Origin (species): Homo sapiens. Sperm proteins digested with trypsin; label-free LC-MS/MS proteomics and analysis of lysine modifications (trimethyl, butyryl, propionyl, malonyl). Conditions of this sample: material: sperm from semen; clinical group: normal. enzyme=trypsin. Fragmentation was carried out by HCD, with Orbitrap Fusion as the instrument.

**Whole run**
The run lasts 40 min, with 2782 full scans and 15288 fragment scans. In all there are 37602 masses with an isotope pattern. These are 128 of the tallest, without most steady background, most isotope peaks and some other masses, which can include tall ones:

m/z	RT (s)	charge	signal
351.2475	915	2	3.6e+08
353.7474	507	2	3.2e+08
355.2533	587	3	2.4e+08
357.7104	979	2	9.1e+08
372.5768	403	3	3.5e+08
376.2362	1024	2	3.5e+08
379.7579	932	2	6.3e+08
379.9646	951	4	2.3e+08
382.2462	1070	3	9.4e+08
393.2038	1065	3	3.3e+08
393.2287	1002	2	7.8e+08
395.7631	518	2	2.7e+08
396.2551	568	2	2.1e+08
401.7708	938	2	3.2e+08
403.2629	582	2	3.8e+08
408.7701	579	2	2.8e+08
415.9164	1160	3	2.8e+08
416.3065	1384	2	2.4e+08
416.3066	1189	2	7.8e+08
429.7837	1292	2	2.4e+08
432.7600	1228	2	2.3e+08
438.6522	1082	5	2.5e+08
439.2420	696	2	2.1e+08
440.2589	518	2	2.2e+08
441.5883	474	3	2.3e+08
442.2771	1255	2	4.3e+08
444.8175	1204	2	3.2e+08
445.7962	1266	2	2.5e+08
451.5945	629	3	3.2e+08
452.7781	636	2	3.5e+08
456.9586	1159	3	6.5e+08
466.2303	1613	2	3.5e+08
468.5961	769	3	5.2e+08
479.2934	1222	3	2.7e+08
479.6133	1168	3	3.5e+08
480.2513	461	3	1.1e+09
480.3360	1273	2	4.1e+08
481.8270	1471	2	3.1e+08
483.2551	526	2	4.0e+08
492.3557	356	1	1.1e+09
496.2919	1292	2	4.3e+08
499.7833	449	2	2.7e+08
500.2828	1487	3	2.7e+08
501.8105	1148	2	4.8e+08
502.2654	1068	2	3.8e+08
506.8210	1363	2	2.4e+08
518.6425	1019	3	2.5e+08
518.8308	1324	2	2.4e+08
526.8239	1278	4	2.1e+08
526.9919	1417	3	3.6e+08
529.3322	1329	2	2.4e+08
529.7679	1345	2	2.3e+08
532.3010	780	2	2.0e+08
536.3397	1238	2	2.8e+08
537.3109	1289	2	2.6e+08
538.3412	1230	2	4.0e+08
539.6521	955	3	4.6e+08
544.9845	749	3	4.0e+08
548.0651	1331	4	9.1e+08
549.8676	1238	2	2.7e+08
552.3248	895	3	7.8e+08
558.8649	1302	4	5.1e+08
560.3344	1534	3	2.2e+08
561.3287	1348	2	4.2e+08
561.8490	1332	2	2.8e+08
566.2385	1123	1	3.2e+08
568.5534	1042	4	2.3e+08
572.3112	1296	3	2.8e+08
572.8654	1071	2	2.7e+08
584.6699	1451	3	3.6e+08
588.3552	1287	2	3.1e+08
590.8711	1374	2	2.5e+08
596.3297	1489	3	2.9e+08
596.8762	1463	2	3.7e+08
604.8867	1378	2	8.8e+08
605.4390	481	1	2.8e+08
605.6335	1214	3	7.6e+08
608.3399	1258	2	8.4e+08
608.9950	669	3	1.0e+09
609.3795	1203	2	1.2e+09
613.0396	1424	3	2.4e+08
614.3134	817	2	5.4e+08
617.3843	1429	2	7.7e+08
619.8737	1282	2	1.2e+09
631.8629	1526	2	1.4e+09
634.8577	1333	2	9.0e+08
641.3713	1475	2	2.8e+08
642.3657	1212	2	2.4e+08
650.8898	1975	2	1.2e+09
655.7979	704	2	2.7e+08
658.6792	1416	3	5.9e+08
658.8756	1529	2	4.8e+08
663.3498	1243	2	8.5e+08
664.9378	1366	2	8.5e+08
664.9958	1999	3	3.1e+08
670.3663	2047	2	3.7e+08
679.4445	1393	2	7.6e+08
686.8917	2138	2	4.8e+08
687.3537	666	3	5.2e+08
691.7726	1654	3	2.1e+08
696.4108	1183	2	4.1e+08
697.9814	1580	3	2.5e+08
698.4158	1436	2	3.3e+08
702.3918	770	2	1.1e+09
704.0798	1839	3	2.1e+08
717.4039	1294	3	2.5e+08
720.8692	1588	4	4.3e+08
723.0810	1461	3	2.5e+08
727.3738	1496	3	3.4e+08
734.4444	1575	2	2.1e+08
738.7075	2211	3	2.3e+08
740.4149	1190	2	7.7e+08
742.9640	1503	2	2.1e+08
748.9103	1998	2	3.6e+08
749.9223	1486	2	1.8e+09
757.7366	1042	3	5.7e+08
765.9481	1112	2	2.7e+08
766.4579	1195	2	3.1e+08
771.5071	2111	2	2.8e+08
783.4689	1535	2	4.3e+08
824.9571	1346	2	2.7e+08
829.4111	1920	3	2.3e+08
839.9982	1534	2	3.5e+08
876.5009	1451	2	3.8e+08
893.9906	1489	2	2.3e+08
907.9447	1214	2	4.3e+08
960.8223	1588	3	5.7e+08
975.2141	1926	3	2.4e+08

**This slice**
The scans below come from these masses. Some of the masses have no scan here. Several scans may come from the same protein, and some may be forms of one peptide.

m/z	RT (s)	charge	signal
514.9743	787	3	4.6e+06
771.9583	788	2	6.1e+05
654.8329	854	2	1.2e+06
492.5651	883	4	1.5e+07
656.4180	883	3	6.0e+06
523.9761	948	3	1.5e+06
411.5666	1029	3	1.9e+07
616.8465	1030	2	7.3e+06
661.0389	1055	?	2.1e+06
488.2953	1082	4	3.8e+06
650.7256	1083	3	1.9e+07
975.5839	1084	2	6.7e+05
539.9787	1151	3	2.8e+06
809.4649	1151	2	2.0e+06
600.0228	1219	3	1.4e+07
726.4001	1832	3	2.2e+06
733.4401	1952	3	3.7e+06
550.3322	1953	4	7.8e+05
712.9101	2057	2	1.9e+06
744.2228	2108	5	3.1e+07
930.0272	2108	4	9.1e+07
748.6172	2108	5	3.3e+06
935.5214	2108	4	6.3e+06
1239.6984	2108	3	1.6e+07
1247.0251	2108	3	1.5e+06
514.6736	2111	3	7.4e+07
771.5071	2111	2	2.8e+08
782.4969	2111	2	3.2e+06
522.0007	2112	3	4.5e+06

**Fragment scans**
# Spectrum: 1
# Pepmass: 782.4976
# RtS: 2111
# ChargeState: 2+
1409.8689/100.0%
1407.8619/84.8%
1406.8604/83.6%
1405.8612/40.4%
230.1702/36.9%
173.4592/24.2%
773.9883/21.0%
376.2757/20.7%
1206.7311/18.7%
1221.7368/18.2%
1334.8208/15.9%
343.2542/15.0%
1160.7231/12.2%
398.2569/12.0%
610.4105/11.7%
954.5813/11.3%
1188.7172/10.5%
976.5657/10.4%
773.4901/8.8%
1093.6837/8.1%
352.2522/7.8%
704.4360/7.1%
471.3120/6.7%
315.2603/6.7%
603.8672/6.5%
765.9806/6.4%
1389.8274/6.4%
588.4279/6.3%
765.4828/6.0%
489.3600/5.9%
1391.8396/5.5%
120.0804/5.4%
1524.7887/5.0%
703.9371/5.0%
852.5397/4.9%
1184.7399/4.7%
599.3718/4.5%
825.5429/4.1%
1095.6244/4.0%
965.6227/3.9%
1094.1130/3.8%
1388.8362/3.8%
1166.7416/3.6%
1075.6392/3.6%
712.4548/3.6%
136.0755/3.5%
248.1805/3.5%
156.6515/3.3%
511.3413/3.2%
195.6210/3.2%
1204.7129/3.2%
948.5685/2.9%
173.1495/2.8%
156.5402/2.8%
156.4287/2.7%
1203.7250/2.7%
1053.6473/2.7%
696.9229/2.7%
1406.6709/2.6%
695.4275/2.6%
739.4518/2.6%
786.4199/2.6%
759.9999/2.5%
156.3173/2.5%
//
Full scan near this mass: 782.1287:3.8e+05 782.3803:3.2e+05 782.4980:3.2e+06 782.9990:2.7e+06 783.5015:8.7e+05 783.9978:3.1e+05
Peaks accounted for: y1 (376.2757) | y2 (489.3600) | y3 (588.4279) | y4 (739.4518) | y5 (852.5397) | y6 (965.6227) | y7 (1093.6837) | y8 (1221.7368) | b1 (343.2542) | b2 (471.3120) | b3 (599.3718) | b4 (712.4548) | b5 (825.5429) | b6 (976.5657) | b7 (1075.6392) | b8 (1188.7172) | y8-18 (1203.7250) | y8-17 (1204.7129) | b4-17 (695.4275) | a1 (315.2603) | a6 (948.5685) | a8 (1160.7231) | prec-18^2 (773.4901) | prec-17^2 (773.9883) | cleaved tag (230.1702)
Likeliest peptide: (tmt)-LQQLIEVLK(tmt) and a sodium ion in place of a proton (+21.982 Da), position not fixed by the fragments
Assignment confidence: good, 90%
From: Acrosin (ACR, P10323)

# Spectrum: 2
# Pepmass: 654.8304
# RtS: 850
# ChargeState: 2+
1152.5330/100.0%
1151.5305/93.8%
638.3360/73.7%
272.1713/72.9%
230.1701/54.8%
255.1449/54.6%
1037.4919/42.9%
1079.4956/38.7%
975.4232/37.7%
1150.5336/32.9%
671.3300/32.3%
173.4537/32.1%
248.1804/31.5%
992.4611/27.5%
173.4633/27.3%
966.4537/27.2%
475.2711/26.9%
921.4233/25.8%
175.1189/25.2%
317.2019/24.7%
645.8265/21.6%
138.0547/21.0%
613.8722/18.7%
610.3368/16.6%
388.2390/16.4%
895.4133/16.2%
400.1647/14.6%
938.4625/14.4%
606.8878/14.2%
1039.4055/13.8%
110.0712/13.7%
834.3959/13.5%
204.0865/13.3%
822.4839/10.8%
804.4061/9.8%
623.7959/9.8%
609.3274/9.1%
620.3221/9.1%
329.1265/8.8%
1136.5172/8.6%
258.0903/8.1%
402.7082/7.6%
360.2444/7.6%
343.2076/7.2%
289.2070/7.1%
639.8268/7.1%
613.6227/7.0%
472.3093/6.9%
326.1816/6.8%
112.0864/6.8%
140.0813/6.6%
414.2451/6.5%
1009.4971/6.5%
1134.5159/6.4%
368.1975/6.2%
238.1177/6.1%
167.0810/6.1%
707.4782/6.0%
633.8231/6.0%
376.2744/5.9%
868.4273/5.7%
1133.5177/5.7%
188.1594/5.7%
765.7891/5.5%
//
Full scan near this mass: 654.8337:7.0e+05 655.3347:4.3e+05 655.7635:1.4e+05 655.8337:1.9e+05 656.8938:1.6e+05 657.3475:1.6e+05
Peaks accounted for: y1 (175.1189) | y2 (272.1713) | y3 (343.2076) | y4 (414.2451) | y6 (671.3300) | y7 (834.3959) | y8 (921.4233) | y9 (992.4611) | b1 (317.2019) | b2 (388.2390) | b3 (475.2711) | b4 (638.3360) | b6 (895.4133) | b7 (966.4537) | b8 (1037.4919) | y2-17 (255.1449) | y3-17 (326.1816) | b4-18 (620.3221) | a1 (289.2070) | a2 (360.2444) | a4 (610.3368) | a7 (938.4625) | a8 (1009.4971) | prec-18^2 (645.8265) | int(PC(cam)) (258.0903) | int(PC(cam)A) (329.1265) | int(PC(cam)AA) (400.1647) | Imm-R-17 (112.0864) | cleaved tag (230.1701)
Likeliest peptide: (tmt)-SASYPC(cam)AAPR
Assignment confidence: firm, 99%
From: Autophagy-related protein 9A (ATG9A, Q7Z3C6)

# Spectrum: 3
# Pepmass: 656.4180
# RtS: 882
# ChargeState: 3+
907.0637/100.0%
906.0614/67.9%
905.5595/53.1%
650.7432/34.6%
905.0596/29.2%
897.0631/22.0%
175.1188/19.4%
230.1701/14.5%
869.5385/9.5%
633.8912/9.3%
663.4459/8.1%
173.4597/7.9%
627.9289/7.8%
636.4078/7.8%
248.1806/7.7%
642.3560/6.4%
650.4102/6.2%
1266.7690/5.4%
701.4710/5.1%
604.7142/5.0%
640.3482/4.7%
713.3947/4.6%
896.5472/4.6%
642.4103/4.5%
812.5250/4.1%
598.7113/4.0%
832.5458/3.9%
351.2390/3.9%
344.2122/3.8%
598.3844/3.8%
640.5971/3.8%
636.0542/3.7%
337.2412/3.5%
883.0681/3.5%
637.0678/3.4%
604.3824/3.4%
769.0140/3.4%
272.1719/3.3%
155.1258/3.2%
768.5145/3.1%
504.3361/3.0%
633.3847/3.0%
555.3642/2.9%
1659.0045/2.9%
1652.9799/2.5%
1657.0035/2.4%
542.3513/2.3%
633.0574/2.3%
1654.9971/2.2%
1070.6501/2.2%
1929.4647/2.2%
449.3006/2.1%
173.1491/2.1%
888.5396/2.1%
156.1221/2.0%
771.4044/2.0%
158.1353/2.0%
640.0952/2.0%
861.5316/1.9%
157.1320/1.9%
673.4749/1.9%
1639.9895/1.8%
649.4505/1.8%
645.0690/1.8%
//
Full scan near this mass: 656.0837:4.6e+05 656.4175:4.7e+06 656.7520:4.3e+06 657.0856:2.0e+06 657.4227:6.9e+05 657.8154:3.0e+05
Peaks accounted for: y1 (175.1188) | y5 (642.3560) | y6 (713.3947) | y7 (1070.6501) | y9 (1266.7690) | y9^2 (633.8912) | y10^2 (812.5250) | b1 (344.2122) | b2 (701.4710) | b2^2 (351.2390) | b4^2 (449.3006) | b5^2 (627.9289) | b6^2 (663.4459) | b8^2 (768.5145) | b9^2 (832.5458) | b10^2 (897.0631) | a2 (673.4749) | prec-18^3 (650.4102) | prec-17^3 (650.7432) | cleaved tag (230.1701) | b8^2 M+1 (769.0140)
Likeliest peptide: (tmt)-NK(tmt)PVK(tmt)APLQER
Assignment confidence: firm, 99%
From: Acrosin (ACR, P10323)

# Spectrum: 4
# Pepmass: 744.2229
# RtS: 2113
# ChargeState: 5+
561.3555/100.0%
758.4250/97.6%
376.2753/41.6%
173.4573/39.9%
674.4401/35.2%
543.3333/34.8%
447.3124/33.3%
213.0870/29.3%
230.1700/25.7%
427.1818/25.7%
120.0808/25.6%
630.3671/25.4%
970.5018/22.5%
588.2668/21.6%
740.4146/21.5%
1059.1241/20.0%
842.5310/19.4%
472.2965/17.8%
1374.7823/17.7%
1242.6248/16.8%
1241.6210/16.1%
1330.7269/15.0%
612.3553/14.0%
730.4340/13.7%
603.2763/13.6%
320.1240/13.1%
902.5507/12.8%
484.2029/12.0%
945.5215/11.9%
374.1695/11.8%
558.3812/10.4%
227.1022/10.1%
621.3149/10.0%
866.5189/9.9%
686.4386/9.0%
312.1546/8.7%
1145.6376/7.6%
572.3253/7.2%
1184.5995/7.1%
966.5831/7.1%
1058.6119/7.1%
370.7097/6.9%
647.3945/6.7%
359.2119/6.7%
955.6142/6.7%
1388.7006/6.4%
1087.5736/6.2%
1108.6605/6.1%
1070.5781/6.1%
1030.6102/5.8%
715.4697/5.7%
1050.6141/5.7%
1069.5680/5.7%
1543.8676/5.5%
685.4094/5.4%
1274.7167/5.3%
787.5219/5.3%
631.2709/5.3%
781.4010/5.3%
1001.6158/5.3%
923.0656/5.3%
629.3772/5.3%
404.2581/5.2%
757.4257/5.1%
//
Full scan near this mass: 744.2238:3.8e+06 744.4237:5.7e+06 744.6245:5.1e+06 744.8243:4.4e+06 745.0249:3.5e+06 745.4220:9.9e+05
Peaks accounted for: y1 (376.2753) | y2 (447.3124) | y3 (561.3555) | y4 (674.4401) | y5 (787.5219) | y6 (902.5507) | y7 (1001.6158) | y10 (1374.7823) | y11^2 (866.5189) | y12^2 (923.0656) | y13^2 (966.5831) | y15^2 (1030.6102) | y16^2 (1059.1241) | y17^2 (1108.6605) | b1 (359.2119) | b2 (472.2965) | b3 (543.3333) | b4 (630.3671) | b5 (758.4250) | b7 (970.5018) | b8 (1069.5680) | b9 (1184.5995) | b10 (1241.6210) | b11 (1388.7006) | y16-17^2 (1050.6141) | b4-18 (612.3553) | b5-18 (740.4146) | a5 (730.4340) | int(PD) (213.0870) | int(PE) (227.1022) | int(PDV) (312.1546) | int(DGF) (320.1240) | int(PEF) (374.1695) | int(PDVD) (427.1818) | int(PDVDG) (484.2029) | int(SLK(tmt)) (558.3812) | int(PEFVD) (588.2668) | int(PDVDGF) (631.2709) | Imm-F (120.0808) | cleaved tag (230.1700) | b8 M+1 (1070.5781) | b10 M+1 (1242.6248)
Likeliest peptide: (tmt)-ELASQPDVDGFLVGGASLK(tmt)PEFVDIINAK(tmt)
Assignment confidence: firm, 99%
From: Triosephosphate isomerase (TPI1, P60174)

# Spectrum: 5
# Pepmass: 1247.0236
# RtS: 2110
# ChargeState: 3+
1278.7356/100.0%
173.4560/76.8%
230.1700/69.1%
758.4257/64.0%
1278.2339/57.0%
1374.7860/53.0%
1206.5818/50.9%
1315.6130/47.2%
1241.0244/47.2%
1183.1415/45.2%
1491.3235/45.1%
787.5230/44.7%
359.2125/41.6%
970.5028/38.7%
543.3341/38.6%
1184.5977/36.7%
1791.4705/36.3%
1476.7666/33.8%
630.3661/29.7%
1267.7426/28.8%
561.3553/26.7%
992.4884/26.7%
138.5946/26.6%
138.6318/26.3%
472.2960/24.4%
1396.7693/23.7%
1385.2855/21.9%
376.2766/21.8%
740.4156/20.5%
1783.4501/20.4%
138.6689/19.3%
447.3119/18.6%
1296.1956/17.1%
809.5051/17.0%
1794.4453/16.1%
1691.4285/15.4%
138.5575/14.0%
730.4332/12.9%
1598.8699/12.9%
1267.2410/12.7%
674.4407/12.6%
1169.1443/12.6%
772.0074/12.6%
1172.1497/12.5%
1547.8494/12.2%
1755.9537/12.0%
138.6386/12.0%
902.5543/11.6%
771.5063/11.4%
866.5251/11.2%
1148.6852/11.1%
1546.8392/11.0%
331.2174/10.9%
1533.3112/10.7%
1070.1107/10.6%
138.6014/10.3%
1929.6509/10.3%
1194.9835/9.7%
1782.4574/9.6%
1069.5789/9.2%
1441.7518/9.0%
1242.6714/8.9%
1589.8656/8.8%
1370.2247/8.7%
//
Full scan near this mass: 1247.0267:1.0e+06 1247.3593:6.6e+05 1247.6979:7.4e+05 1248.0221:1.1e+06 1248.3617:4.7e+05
Relative to scan 4, this peptide measures about 21.97 Da heavier. The peaks in common include scan 4's b8, b9, y1, y2, y3, y4, y5 and y6. Shifted by that mass, divided by the ion's charge: scan 4's y10 to 1396.7693, y16^2 to 1070.1107.
Peaks accounted for: y1 (376.2766) | y2 (447.3119) | y3 (561.3553) | y4 (674.4407) | y5 (787.5230) | y6 (902.5543) | y8 (1148.6852) | y10 (1396.7693) | y16^2 (1070.1107) | y20^2 (1278.2339) | y22^2 (1385.2855) | y24^2 (1491.3235) | y26^2 (1598.8699) | b1 (359.2125) | b2 (472.2960) | b3 (543.3341) | b4 (630.3661) | b5 (758.4257) | b7 (970.5028) | b8 (1069.5789) | b9 (1184.5977) | b19^2 (1172.1497) | b21^2 (1296.1956) | b24^2 (1476.7666) | b25^2 (1533.3112) | b26^2 (1589.8656) | y25-17^2 (1546.8392) | b5-18 (740.4156) | a1 (331.2174) | a5 (730.4332) | prec-18^3 (1241.0244) | cleaved tag (230.1700) | y20^2 M+1 (1278.7356)
Likeliest peptide: (tmt)-ELASQPDVDGFLVGGASLK(tmt)PEFVDIINAK(tmt) and a sodium ion in place of a proton (+21.982 Da), position not fixed by the fragments
Assignment confidence: good, 90%
From: Triosephosphate isomerase (TPI1, P60174)

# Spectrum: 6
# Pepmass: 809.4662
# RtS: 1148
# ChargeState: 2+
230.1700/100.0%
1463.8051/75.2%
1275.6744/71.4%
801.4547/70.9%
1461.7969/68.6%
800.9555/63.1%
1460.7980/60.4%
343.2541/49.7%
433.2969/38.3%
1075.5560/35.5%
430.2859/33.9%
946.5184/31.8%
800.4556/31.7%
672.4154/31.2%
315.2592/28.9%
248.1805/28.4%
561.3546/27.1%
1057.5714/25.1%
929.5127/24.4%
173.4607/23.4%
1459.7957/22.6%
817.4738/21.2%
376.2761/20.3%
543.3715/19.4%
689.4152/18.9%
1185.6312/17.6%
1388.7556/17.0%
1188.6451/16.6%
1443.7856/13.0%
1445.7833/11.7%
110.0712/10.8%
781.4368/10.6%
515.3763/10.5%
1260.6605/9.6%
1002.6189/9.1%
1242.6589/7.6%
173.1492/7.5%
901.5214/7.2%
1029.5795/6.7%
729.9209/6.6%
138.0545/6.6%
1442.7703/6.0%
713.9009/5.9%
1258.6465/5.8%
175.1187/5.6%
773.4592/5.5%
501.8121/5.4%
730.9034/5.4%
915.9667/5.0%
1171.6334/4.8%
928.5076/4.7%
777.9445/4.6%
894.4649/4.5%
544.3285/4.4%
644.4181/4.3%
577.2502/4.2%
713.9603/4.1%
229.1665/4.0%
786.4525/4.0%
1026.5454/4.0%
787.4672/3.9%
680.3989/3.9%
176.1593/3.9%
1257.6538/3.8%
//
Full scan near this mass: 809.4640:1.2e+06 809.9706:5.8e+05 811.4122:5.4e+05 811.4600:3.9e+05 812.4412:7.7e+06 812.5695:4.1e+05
Peaks accounted for: y1 (376.2761) | y2 (433.2969) | y3 (561.3546) | y4 (689.4152) | y5 (817.4738) | y6 (946.5184) | y7 (1075.5560) | y8 (1188.6451) | y9 (1275.6744) | b1 (343.2541) | b2 (430.2859) | b3 (543.3715) | b4 (672.4154) | b5 (801.4547) | b6 (929.5127) | b7 (1057.5714) | b8 (1185.6312) | b9 (1242.6589) | y3-17 (544.3285) | y6-18 (928.5076) | y9-18 (1257.6538) | y9-17 (1258.6465) | a1 (315.2592) | a3 (515.3763) | a4 (644.4181) | a5 (773.4592) | a6 (901.5214) | a7 (1029.5795) | prec-18^2 (800.4556) | prec-17^2 (800.9555) | cleaved tag (230.1700)
Likeliest peptide: (tmt)-ISIEEQQQGK(tmt)
Assignment confidence: firm, 99%
From: EF-hand calcium-binding domain-containing protein 5 (EFCAB5, A4FU69)

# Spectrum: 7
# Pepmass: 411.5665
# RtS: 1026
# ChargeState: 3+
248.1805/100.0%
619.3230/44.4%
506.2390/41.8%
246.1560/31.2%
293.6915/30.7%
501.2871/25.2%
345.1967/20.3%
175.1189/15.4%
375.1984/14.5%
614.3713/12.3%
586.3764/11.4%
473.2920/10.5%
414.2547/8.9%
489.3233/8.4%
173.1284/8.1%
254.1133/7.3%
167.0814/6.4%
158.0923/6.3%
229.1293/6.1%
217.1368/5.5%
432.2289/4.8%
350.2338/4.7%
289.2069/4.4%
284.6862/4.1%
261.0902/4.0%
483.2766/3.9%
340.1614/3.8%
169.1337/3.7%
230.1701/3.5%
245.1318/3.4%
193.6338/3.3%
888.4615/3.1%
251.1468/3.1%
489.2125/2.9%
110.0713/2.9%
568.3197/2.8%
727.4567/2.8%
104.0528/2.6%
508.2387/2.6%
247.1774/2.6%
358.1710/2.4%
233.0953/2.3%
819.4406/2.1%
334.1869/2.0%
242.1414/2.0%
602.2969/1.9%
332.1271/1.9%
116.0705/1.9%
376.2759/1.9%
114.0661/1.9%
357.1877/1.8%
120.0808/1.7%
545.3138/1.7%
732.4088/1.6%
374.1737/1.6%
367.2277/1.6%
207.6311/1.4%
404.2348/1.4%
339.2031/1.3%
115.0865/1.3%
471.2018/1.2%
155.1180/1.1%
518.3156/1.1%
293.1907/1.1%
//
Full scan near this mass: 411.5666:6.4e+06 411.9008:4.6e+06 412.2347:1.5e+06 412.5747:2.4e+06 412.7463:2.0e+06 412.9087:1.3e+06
Peaks accounted for: y1 (175.1189) | y2 (246.1560) | y3 (375.1984) | y4 (506.2390) | y5 (619.3230) | y6 (732.4088) | y7 (819.4406) | b2 (414.2547) | b3 (501.2871) | b4 (614.3713) | b5 (727.4567) | y1-17 (158.0923) | y2-17 (229.1293) | y3-18 (357.1877) | y3-17 (358.1710) | y4-17 (489.2125) | y5-17 (602.2969) | y8-18 (888.4615) | b3-18 (483.2766) | a3 (473.2920) | a4 (586.3764) | int(LM-28) (217.1368) | int(ME-28) (233.0953) | int(LM) (245.1318) | int(ME) (261.0902) | int(MEA) (332.1271) | int(LME) (374.1737) | Imm-M (104.0528) | cleaved tag (230.1701)
Likeliest peptide: (tmt)-PSSILMEAR
Assignment confidence: firm, 99%
From: Acrosin (ACR, P10323)

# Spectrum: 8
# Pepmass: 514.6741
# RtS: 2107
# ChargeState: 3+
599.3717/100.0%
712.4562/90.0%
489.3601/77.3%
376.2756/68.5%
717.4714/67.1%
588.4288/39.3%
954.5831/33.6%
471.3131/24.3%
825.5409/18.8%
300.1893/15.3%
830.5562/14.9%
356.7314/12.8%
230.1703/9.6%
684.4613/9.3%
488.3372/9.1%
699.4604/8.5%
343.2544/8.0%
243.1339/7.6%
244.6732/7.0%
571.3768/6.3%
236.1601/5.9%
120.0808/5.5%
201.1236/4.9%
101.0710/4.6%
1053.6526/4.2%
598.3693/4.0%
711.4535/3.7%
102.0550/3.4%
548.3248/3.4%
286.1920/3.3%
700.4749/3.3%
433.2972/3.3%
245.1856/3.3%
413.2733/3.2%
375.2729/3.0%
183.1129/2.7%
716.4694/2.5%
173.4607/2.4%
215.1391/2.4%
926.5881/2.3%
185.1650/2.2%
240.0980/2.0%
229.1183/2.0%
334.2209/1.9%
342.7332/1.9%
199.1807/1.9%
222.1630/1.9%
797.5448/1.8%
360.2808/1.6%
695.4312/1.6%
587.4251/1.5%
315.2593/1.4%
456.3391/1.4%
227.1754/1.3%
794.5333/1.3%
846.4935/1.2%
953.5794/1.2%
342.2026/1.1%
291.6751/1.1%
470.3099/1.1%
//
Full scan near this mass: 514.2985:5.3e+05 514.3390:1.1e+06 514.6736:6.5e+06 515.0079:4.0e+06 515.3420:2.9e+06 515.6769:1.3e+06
Relative to scan 1, this peptide measures about 21.98 Da lighter. Recurring here: that scan's b1, b2, b3, b4, b5, y1, y2 and y3. Shifted by that mass: scan 1's b6 to 954.5831, b7 to 1053.6526, y4 to 717.4714, y5 to 830.5562.
Peaks accounted for: y1 (376.2756) | y2 (489.3601) | y2^2 (245.1856) | y3 (588.4288) | y4 (717.4714) | y5 (830.5562) | b1 (343.2544) | b2 (471.3131) | b3 (599.3717) | b4 (712.4562) | b5 (825.5409) | b6 (954.5831) | b7 (1053.6526) | y4-18 (699.4604) | b4-17 (695.4312) | a1 (315.2593) | a3 (571.3768) | a4 (684.4613) | a5 (797.5448) | a6 (926.5881) | int(LI-28) (199.1807) | int(EV-28) (201.1236) | int(IE-28) (215.1391) | int(LI) (227.1754) | int(EV) (229.1183) | int(IE) (243.1339) | int(IEV) (342.2026) | Imm-Q (101.0710) | Imm-E (102.0550) | cleaved tag (230.1703)
Likeliest peptide: (tmt)-LQQLIEVLK(tmt)
Assignment confidence: firm, 99%
From: Acrosin (ACR, P10323)

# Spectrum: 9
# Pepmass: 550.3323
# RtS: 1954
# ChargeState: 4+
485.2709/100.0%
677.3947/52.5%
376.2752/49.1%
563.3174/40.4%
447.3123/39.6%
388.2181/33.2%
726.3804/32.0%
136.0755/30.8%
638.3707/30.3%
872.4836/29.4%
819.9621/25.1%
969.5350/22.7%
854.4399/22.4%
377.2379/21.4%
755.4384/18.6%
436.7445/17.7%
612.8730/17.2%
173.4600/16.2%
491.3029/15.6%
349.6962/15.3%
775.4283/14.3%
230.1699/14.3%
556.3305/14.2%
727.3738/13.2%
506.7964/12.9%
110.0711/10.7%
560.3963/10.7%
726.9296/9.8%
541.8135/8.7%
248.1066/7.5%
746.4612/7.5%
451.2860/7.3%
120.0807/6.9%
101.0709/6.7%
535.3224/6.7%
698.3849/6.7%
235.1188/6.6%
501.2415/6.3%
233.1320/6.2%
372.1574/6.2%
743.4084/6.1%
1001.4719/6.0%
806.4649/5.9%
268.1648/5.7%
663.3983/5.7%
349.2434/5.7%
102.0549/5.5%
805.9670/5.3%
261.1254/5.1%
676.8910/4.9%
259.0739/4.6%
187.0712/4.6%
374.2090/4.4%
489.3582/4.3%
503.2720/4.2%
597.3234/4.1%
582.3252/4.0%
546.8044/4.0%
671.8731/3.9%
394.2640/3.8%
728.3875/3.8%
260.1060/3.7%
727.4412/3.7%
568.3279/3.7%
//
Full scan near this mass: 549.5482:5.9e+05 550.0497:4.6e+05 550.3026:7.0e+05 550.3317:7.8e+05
Peaks accounted for: y1 (376.2752) | y2 (447.3123) | y3 (560.3963) | y5 (746.4612) | b1 (377.2379) | b4^2 (506.7964) | b5^2 (556.3305) | b6^2 (612.8730) | b7^2 (677.3947) | b8^2 (726.9296) | b9^2 (755.4384) | b10^2 (819.9621) | y8-18^2 (535.3224) | a1 (349.2434) | Imm-E (102.0549) | Imm-F (120.0807) | Imm-Y (136.0755) | cleaved tag (230.1699)
Likeliest peptide: (tmt)-FYK(tmt)DVLEVGELAK(tmt)
Assignment confidence: firm, 99%
From: N-alpha-acetyltransferase 50 (NAA50, Q9GZZ1)

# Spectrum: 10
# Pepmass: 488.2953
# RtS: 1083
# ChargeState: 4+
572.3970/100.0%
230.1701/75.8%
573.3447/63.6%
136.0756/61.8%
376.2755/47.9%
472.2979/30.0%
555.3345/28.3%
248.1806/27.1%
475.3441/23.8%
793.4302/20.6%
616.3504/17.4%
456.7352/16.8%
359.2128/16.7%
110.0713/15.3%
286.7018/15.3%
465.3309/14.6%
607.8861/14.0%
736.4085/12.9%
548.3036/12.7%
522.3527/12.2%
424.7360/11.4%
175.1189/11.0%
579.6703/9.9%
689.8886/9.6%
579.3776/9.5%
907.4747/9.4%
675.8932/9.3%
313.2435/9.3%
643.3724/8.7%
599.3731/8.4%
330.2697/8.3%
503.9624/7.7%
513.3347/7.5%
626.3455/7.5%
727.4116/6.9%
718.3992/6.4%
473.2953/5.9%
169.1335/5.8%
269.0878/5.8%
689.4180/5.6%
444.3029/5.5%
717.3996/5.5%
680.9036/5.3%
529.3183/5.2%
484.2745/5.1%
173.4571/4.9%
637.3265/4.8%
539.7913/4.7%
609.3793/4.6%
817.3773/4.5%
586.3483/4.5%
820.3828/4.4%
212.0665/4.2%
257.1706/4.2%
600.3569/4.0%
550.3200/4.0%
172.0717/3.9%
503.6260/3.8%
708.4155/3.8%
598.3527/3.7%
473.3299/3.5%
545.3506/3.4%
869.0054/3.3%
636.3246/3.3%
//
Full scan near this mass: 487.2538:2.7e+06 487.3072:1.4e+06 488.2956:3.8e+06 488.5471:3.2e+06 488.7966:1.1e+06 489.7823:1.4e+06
Peaks accounted for: y1 (376.2755) | y2 (475.3441) | y3 (572.3970) | y3^2 (286.7018) | y4^2 (465.3309) | y5^2 (522.3527) | y6^2 (579.3776) | y7^2 (607.8861) | y8^2 (689.4180) | b1 (359.2128) | b2 (472.2979) | b3 (573.3447) | b4 (736.4085) | b5 (793.4302) | b6 (907.4747) | b8^2 (689.8886) | y7-17^2 (599.3731) | y8-17^2 (680.9036) | b3-18 (555.3345) | b4-18 (718.3992) | a2 (444.3029) | a3 (545.3506) | a4 (708.4155) | int(GN) (172.0717) | int(NNK(tmt)) (586.3483) | int(GNNK(tmt)) (643.3724) | Imm-Y (136.0756) | cleaved tag (230.1701)
Likeliest peptide: (tmt)-EITYGNNK(tmt)PVK(tmt)
Assignment confidence: firm, 99%
From: Acrosin (ACR, P10323)

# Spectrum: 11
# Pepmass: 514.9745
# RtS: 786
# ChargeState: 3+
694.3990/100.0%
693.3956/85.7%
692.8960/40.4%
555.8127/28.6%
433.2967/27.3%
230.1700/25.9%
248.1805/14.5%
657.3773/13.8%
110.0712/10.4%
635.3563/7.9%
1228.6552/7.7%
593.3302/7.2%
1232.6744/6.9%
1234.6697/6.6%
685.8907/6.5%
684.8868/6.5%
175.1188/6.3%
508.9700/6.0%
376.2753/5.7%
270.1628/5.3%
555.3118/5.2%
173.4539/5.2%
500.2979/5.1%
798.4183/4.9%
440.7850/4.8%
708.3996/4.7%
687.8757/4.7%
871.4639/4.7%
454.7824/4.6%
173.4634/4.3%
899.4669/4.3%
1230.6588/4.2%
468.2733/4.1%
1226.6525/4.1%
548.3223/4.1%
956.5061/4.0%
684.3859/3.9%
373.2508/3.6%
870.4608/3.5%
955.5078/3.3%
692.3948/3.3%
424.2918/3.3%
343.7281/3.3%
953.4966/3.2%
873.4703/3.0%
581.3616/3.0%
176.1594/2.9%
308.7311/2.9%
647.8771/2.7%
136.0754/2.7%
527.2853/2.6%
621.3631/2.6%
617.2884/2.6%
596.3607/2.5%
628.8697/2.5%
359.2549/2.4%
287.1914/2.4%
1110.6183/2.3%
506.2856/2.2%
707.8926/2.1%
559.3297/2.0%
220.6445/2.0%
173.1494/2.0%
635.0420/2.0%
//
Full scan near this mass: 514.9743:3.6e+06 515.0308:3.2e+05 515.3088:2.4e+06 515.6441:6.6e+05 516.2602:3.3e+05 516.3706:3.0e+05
Peaks accounted for: y1 (376.2753) | y2 (433.2967) | y3 (548.3223) | y4 (635.3563) | y5 (798.4183) | y6 (899.4669) | y7^2 (628.8697) | b1 (287.1914) | b3^2 (373.2508) | b4^2 (454.7824) | b6 (1110.6183) | b6^2 (555.8127) | prec-18^3 (508.9700) | Imm-Y (136.0754) | cleaved tag (230.1700)
Likeliest peptide: (tmt)-GK(tmt)TYSDGK(tmt)
Assignment confidence: firm, 99%
From: Acrosin (ACR, P10323)

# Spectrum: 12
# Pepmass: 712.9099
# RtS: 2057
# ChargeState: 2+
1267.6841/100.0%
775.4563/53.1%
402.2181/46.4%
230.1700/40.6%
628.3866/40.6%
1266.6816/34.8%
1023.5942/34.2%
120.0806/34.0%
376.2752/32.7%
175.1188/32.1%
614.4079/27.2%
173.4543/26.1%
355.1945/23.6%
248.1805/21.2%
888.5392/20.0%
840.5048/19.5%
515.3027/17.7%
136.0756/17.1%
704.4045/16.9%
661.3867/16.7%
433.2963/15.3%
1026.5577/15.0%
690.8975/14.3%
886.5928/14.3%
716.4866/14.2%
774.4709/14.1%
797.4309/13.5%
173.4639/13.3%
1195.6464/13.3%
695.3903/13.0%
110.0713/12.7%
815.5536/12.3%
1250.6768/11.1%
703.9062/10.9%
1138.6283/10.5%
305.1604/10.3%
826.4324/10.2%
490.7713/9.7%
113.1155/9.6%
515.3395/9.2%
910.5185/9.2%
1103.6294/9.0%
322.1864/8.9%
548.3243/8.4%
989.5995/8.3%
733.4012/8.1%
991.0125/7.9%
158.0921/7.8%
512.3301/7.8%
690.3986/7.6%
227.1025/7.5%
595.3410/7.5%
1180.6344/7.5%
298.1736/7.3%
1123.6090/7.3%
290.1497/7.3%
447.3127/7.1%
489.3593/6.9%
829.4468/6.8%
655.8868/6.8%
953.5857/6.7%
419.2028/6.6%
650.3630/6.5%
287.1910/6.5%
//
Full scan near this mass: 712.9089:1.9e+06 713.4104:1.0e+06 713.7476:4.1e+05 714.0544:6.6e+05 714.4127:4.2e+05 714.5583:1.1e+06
Peaks accounted for: y1 (175.1188) | y2 (322.1864) | y5 (650.3630) | y6 (797.4309) | y7 (910.5185) | y8 (1023.5942) | y9 (1138.6283) | b1 (287.1910) | b2 (402.2181) | b3 (515.3027) | b4 (628.3866) | b5 (775.4563) | b6 (888.5392) | b8 (1103.6294) | y1-17 (158.0921) | y2-17 (305.1604) | y3-17 (419.2028) | prec-18^2 (703.9062) | Imm-F (120.0806) | cleaved tag (230.1700) | prec-18^2 M+1 (704.4045)
Likeliest peptide: (tmt)-GDLLFLTNFR
Assignment confidence: firm, 99%
From: Signal peptidase complex catalytic subunit SEC11C (SEC11C, Q9BY50)

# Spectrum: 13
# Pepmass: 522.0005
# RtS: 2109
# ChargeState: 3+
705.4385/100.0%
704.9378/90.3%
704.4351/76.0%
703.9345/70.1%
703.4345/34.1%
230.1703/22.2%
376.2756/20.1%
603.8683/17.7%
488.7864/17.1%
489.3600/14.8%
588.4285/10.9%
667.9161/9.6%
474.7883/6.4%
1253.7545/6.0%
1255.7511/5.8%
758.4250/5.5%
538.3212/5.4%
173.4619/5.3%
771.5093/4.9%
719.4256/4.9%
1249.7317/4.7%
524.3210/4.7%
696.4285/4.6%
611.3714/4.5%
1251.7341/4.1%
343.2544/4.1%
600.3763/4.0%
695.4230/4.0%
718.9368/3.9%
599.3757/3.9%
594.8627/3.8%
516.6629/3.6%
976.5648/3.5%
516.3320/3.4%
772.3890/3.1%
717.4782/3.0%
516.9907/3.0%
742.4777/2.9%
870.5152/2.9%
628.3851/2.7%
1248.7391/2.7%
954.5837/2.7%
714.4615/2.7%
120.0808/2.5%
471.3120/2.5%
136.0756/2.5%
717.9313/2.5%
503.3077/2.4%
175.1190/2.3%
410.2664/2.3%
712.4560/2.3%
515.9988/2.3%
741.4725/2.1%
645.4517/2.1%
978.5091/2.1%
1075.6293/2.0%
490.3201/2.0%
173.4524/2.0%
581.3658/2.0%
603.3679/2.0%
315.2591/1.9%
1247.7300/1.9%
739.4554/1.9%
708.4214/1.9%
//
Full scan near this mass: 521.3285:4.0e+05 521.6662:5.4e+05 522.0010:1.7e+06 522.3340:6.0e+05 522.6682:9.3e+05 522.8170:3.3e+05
Peaks accounted for: y1 (376.2756) | y2 (489.3600) | y3 (588.4285) | y4 (739.4554) | y8^2 (611.3714) | b1 (343.2544) | b2 (471.3120) | b3 (599.3757) | b4 (712.4560) | b6 (976.5648) | b7 (1075.6293) | b3-18 (581.3658) | b4-17 (695.4230) | a1 (315.2591) | prec-18^3 (515.9988) | cleaved tag (230.1703) | prec-18^3 M+1 (516.3320) | prec-18^3 M+2 (516.6629)
Likeliest peptide: (tmt)-LQQLIEVLK(tmt) with a sodium ion in place of a proton (+21.982 Da) (unlocalised)
Assignment confidence: tentative, 40%
Runners-up: something unlisted - tentative, 60%
From: Acrosin (ACR, P10323), if the peptide is right

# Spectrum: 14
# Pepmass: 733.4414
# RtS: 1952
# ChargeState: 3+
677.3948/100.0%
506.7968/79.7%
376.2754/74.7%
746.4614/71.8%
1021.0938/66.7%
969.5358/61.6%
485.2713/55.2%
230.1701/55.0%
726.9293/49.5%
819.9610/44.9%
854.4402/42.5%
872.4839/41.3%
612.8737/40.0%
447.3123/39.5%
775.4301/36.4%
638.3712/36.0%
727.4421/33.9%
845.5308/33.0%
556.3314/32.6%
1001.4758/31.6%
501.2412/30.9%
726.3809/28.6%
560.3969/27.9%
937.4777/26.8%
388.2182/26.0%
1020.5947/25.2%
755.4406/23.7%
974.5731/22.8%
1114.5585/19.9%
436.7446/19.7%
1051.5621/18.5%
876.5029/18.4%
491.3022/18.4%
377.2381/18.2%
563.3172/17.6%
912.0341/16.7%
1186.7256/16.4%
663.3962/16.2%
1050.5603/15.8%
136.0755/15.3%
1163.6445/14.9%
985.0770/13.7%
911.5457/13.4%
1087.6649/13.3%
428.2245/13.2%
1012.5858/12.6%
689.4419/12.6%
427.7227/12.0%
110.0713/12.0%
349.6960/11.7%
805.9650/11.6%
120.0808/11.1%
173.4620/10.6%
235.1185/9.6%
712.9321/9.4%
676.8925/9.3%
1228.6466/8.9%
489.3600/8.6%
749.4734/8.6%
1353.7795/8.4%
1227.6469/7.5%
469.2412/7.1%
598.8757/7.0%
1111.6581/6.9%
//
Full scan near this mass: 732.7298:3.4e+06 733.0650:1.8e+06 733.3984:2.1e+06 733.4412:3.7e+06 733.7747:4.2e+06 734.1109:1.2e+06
Same neutral mass as scan 9, at another charge and at about the same time. Recurring here: that scan's b7^2, b8^2, b9^2, b10^2, y1, y2, y3 and y5.
Peaks accounted for: y1 (376.2754) | y2 (447.3123) | y3 (560.3969) | y4 (689.4419) | y5 (746.4614) | y6 (845.5308) | y7 (974.5731) | y8 (1087.6649) | y9 (1186.7256) | y12^2 (911.5457) | b1 (377.2381) | b4 (1012.5858) | b4^2 (506.7968) | b5 (1111.6581) | b5^2 (556.3314) | b6^2 (612.8737) | b7 (1353.7795) | b7^2 (677.3948) | b8^2 (726.9293) | b9^2 (755.4406) | b10^2 (819.9610) | b11^2 (876.5029) | prec-18^3 (727.4421) | Imm-F (120.0808) | Imm-Y (136.0755) | cleaved tag (230.1701)
Likeliest peptide: (tmt)-FYK(tmt)DVLEVGELAK(tmt)
Assignment confidence: firm, 99%
From: N-alpha-acetyltransferase 50 (NAA50, Q9GZZ1)
Probably co-isolated: (tmt)-FWYQM(ox)ILPPHFDK(tmt), charge 3, m/z 732.73; its peaks: y2 (491.3022) | b2 (563.3172) | y3 (638.3712) | b3 (726.3809) | y4 (775.4301) | b4 (854.4402) | y5 (872.4839) | y6 (969.5358) | b5 (1001.4758) | b6 (1114.5585) | b7 (1227.6469)

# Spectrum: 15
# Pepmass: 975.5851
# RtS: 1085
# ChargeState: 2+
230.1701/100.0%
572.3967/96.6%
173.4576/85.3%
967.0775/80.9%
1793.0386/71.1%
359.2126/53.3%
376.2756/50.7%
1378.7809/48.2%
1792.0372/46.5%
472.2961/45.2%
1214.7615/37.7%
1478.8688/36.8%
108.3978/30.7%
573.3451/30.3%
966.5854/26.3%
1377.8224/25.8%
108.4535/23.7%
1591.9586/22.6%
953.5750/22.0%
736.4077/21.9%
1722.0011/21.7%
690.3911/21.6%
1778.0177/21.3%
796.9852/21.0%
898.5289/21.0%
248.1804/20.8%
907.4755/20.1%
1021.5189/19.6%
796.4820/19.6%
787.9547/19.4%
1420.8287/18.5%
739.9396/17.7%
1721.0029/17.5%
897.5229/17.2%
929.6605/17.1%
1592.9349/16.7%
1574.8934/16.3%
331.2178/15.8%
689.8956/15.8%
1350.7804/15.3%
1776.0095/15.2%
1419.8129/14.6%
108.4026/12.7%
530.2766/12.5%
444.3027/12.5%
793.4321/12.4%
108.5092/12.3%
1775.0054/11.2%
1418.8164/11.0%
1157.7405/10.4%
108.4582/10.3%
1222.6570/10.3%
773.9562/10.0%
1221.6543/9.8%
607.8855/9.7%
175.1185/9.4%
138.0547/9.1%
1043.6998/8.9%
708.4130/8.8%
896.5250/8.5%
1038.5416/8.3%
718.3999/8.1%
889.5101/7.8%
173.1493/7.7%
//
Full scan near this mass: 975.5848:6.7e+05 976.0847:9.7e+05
The same neutral mass as scan 10, in a different charge state and at about the same time. The peaks in common include scan 10's b3, b4, b5, b6, b8^2, y1, y3 and y7^2.
Peaks accounted for: y1 (376.2756) | y3 (572.3967) | y4 (929.6605) | y5 (1043.6998) | y6 (1157.7405) | y7 (1214.7615) | y7^2 (607.8855) | y8 (1377.8224) | y9 (1478.8688) | y9^2 (739.9396) | y10 (1591.9586) | y10^2 (796.4820) | b1 (359.2126) | b2 (472.2961) | b3 (573.3451) | b4 (736.4077) | b5 (793.4321) | b6 (907.4755) | b7 (1021.5189) | b8 (1378.7809) | b8^2 (689.8956) | b10 (1574.8934) | b10^2 (787.9547) | b4-18 (718.3999) | a1 (331.2178) | a2 (444.3027) | a4 (708.4130) | a8 (1350.7804) | prec-18^2 (966.5854) | prec-17^2 (967.0775) | cleaved tag (230.1701) | b8^2 M+1 (690.3911) | y10^2 M+1 (796.9852)
Likeliest peptide: (tmt)-EITYGNNK(tmt)PVK(tmt)
Assignment confidence: firm, 99%
From: Acrosin (ACR, P10323)

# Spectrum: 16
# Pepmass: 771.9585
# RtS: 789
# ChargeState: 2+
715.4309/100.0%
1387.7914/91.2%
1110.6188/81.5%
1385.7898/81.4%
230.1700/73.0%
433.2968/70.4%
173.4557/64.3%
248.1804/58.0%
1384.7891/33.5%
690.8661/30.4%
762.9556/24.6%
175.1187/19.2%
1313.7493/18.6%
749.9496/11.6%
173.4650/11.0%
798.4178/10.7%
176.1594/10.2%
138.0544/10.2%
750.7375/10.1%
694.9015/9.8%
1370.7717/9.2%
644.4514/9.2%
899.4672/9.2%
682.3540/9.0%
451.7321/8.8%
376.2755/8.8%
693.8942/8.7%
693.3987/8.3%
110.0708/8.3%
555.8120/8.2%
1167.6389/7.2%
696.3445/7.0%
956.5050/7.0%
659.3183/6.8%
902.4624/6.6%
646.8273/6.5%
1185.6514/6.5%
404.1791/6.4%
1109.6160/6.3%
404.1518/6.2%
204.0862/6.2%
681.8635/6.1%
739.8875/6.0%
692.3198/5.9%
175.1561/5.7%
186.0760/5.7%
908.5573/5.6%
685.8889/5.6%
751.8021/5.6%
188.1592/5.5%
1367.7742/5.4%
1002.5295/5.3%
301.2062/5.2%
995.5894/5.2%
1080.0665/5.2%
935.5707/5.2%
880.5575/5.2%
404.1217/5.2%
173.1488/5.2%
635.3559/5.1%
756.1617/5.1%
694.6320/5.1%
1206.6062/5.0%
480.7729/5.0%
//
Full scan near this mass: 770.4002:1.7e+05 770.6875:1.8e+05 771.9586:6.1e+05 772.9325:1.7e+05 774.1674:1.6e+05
Same neutral mass as scan 11, at another charge and at about the same time. Recurring here: scan 11's b6, b6^2, y1, y2, y4, y5 and y6.
Peaks accounted for: y1 (376.2755) | y2 (433.2968) | y4 (635.3559) | y5 (798.4178) | y6 (899.4672) | b2 (644.4514) | b4 (908.5573) | b5 (995.5894) | b6 (1110.6188) | b6^2 (555.8120) | b7 (1167.6389) | prec-18^2 (762.9556) | cleaved tag (230.1700)
Likeliest peptide: (tmt)-GK(tmt)TYSDGK(tmt)
Assignment confidence: firm, 98%
From: Acrosin (ACR, P10323)

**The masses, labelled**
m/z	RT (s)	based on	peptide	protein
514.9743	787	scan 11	(tmt)-GK(tmt)TYSDGK(tmt)	ACR
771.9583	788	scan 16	(tmt)-GK(tmt)TYSDGK(tmt)	ACR
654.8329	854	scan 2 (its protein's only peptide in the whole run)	(tmt)-SASYPC(cam)AAPR	ATG9A (rests on one peptide)
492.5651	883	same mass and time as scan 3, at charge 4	(tmt)-NK(tmt)PVK(tmt)APLQER	ACR
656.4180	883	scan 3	(tmt)-NK(tmt)PVK(tmt)APLQER	ACR
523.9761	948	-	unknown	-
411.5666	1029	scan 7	(tmt)-PSSILMEAR	ACR
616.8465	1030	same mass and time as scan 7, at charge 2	(tmt)-PSSILMEAR	ACR
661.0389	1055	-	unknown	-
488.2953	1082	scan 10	(tmt)-EITYGNNK(tmt)PVK(tmt)	ACR
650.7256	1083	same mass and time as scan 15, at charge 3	(tmt)-EITYGNNK(tmt)PVK(tmt)	ACR
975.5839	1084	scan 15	(tmt)-EITYGNNK(tmt)PVK(tmt)	ACR
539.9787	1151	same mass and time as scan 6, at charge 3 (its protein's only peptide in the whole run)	(tmt)-ISIEEQQQGK(tmt)	EFCAB5 (rests on one peptide)
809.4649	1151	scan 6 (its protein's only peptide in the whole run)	(tmt)-ISIEEQQQGK(tmt)	EFCAB5 (rests on one peptide)
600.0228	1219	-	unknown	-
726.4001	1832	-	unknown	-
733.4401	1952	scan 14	(tmt)-FYK(tmt)DVLEVGELAK(tmt)	NAA50
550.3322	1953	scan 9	(tmt)-FYK(tmt)DVLEVGELAK(tmt)	NAA50
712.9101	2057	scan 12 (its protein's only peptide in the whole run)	(tmt)-GDLLFLTNFR	SEC11C (rests on one peptide)
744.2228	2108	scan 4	(tmt)-ELASQPDVDGFLVGGASLK(tmt)PEFVDIINAK(tmt)	TPI1
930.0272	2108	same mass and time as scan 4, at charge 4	(tmt)-ELASQPDVDGFLVGGASLK(tmt)PEFVDIINAK(tmt)	TPI1
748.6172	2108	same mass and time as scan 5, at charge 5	(tmt)-ELASQPDVDGFLVGGASLK(tmt)PEFVDIINAK(tmt) and a sodium ion in place of a proton (+21.982 Da), position not fixed by the fragments	TPI1
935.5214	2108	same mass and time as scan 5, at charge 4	(tmt)-ELASQPDVDGFLVGGASLK(tmt)PEFVDIINAK(tmt) with a sodium ion in place of a proton (+21.982 Da); the site is not settled	TPI1
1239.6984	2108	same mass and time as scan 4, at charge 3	(tmt)-ELASQPDVDGFLVGGASLK(tmt)PEFVDIINAK(tmt)	TPI1
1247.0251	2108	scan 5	(tmt)-ELASQPDVDGFLVGGASLK(tmt)PEFVDIINAK(tmt), carrying a sodium ion in place of a proton (+21.982 Da) at an undetermined site	TPI1
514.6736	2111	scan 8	(tmt)-LQQLIEVLK(tmt)	ACR
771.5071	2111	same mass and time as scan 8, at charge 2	(tmt)-LQQLIEVLK(tmt)	ACR
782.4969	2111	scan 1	(tmt)-LQQLIEVLK(tmt) plus a sodium ion in place of a proton (+21.982 Da), site not determined	ACR
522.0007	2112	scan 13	(tmt)-LQQLIEVLK(tmt) with a sodium ion in place of a proton (+21.982 Da); the site is not settled (only a guess)	ACR, if the peptide is right

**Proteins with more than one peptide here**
- Scans 1, 3, 7, 8, 10, 11, 15 and 16: 5 peptides of Acrosin (ACR, P10323). These scans cover residues 107-123, 192-200 and 388-404 of its 421 residues. Scan 13 may belong here too.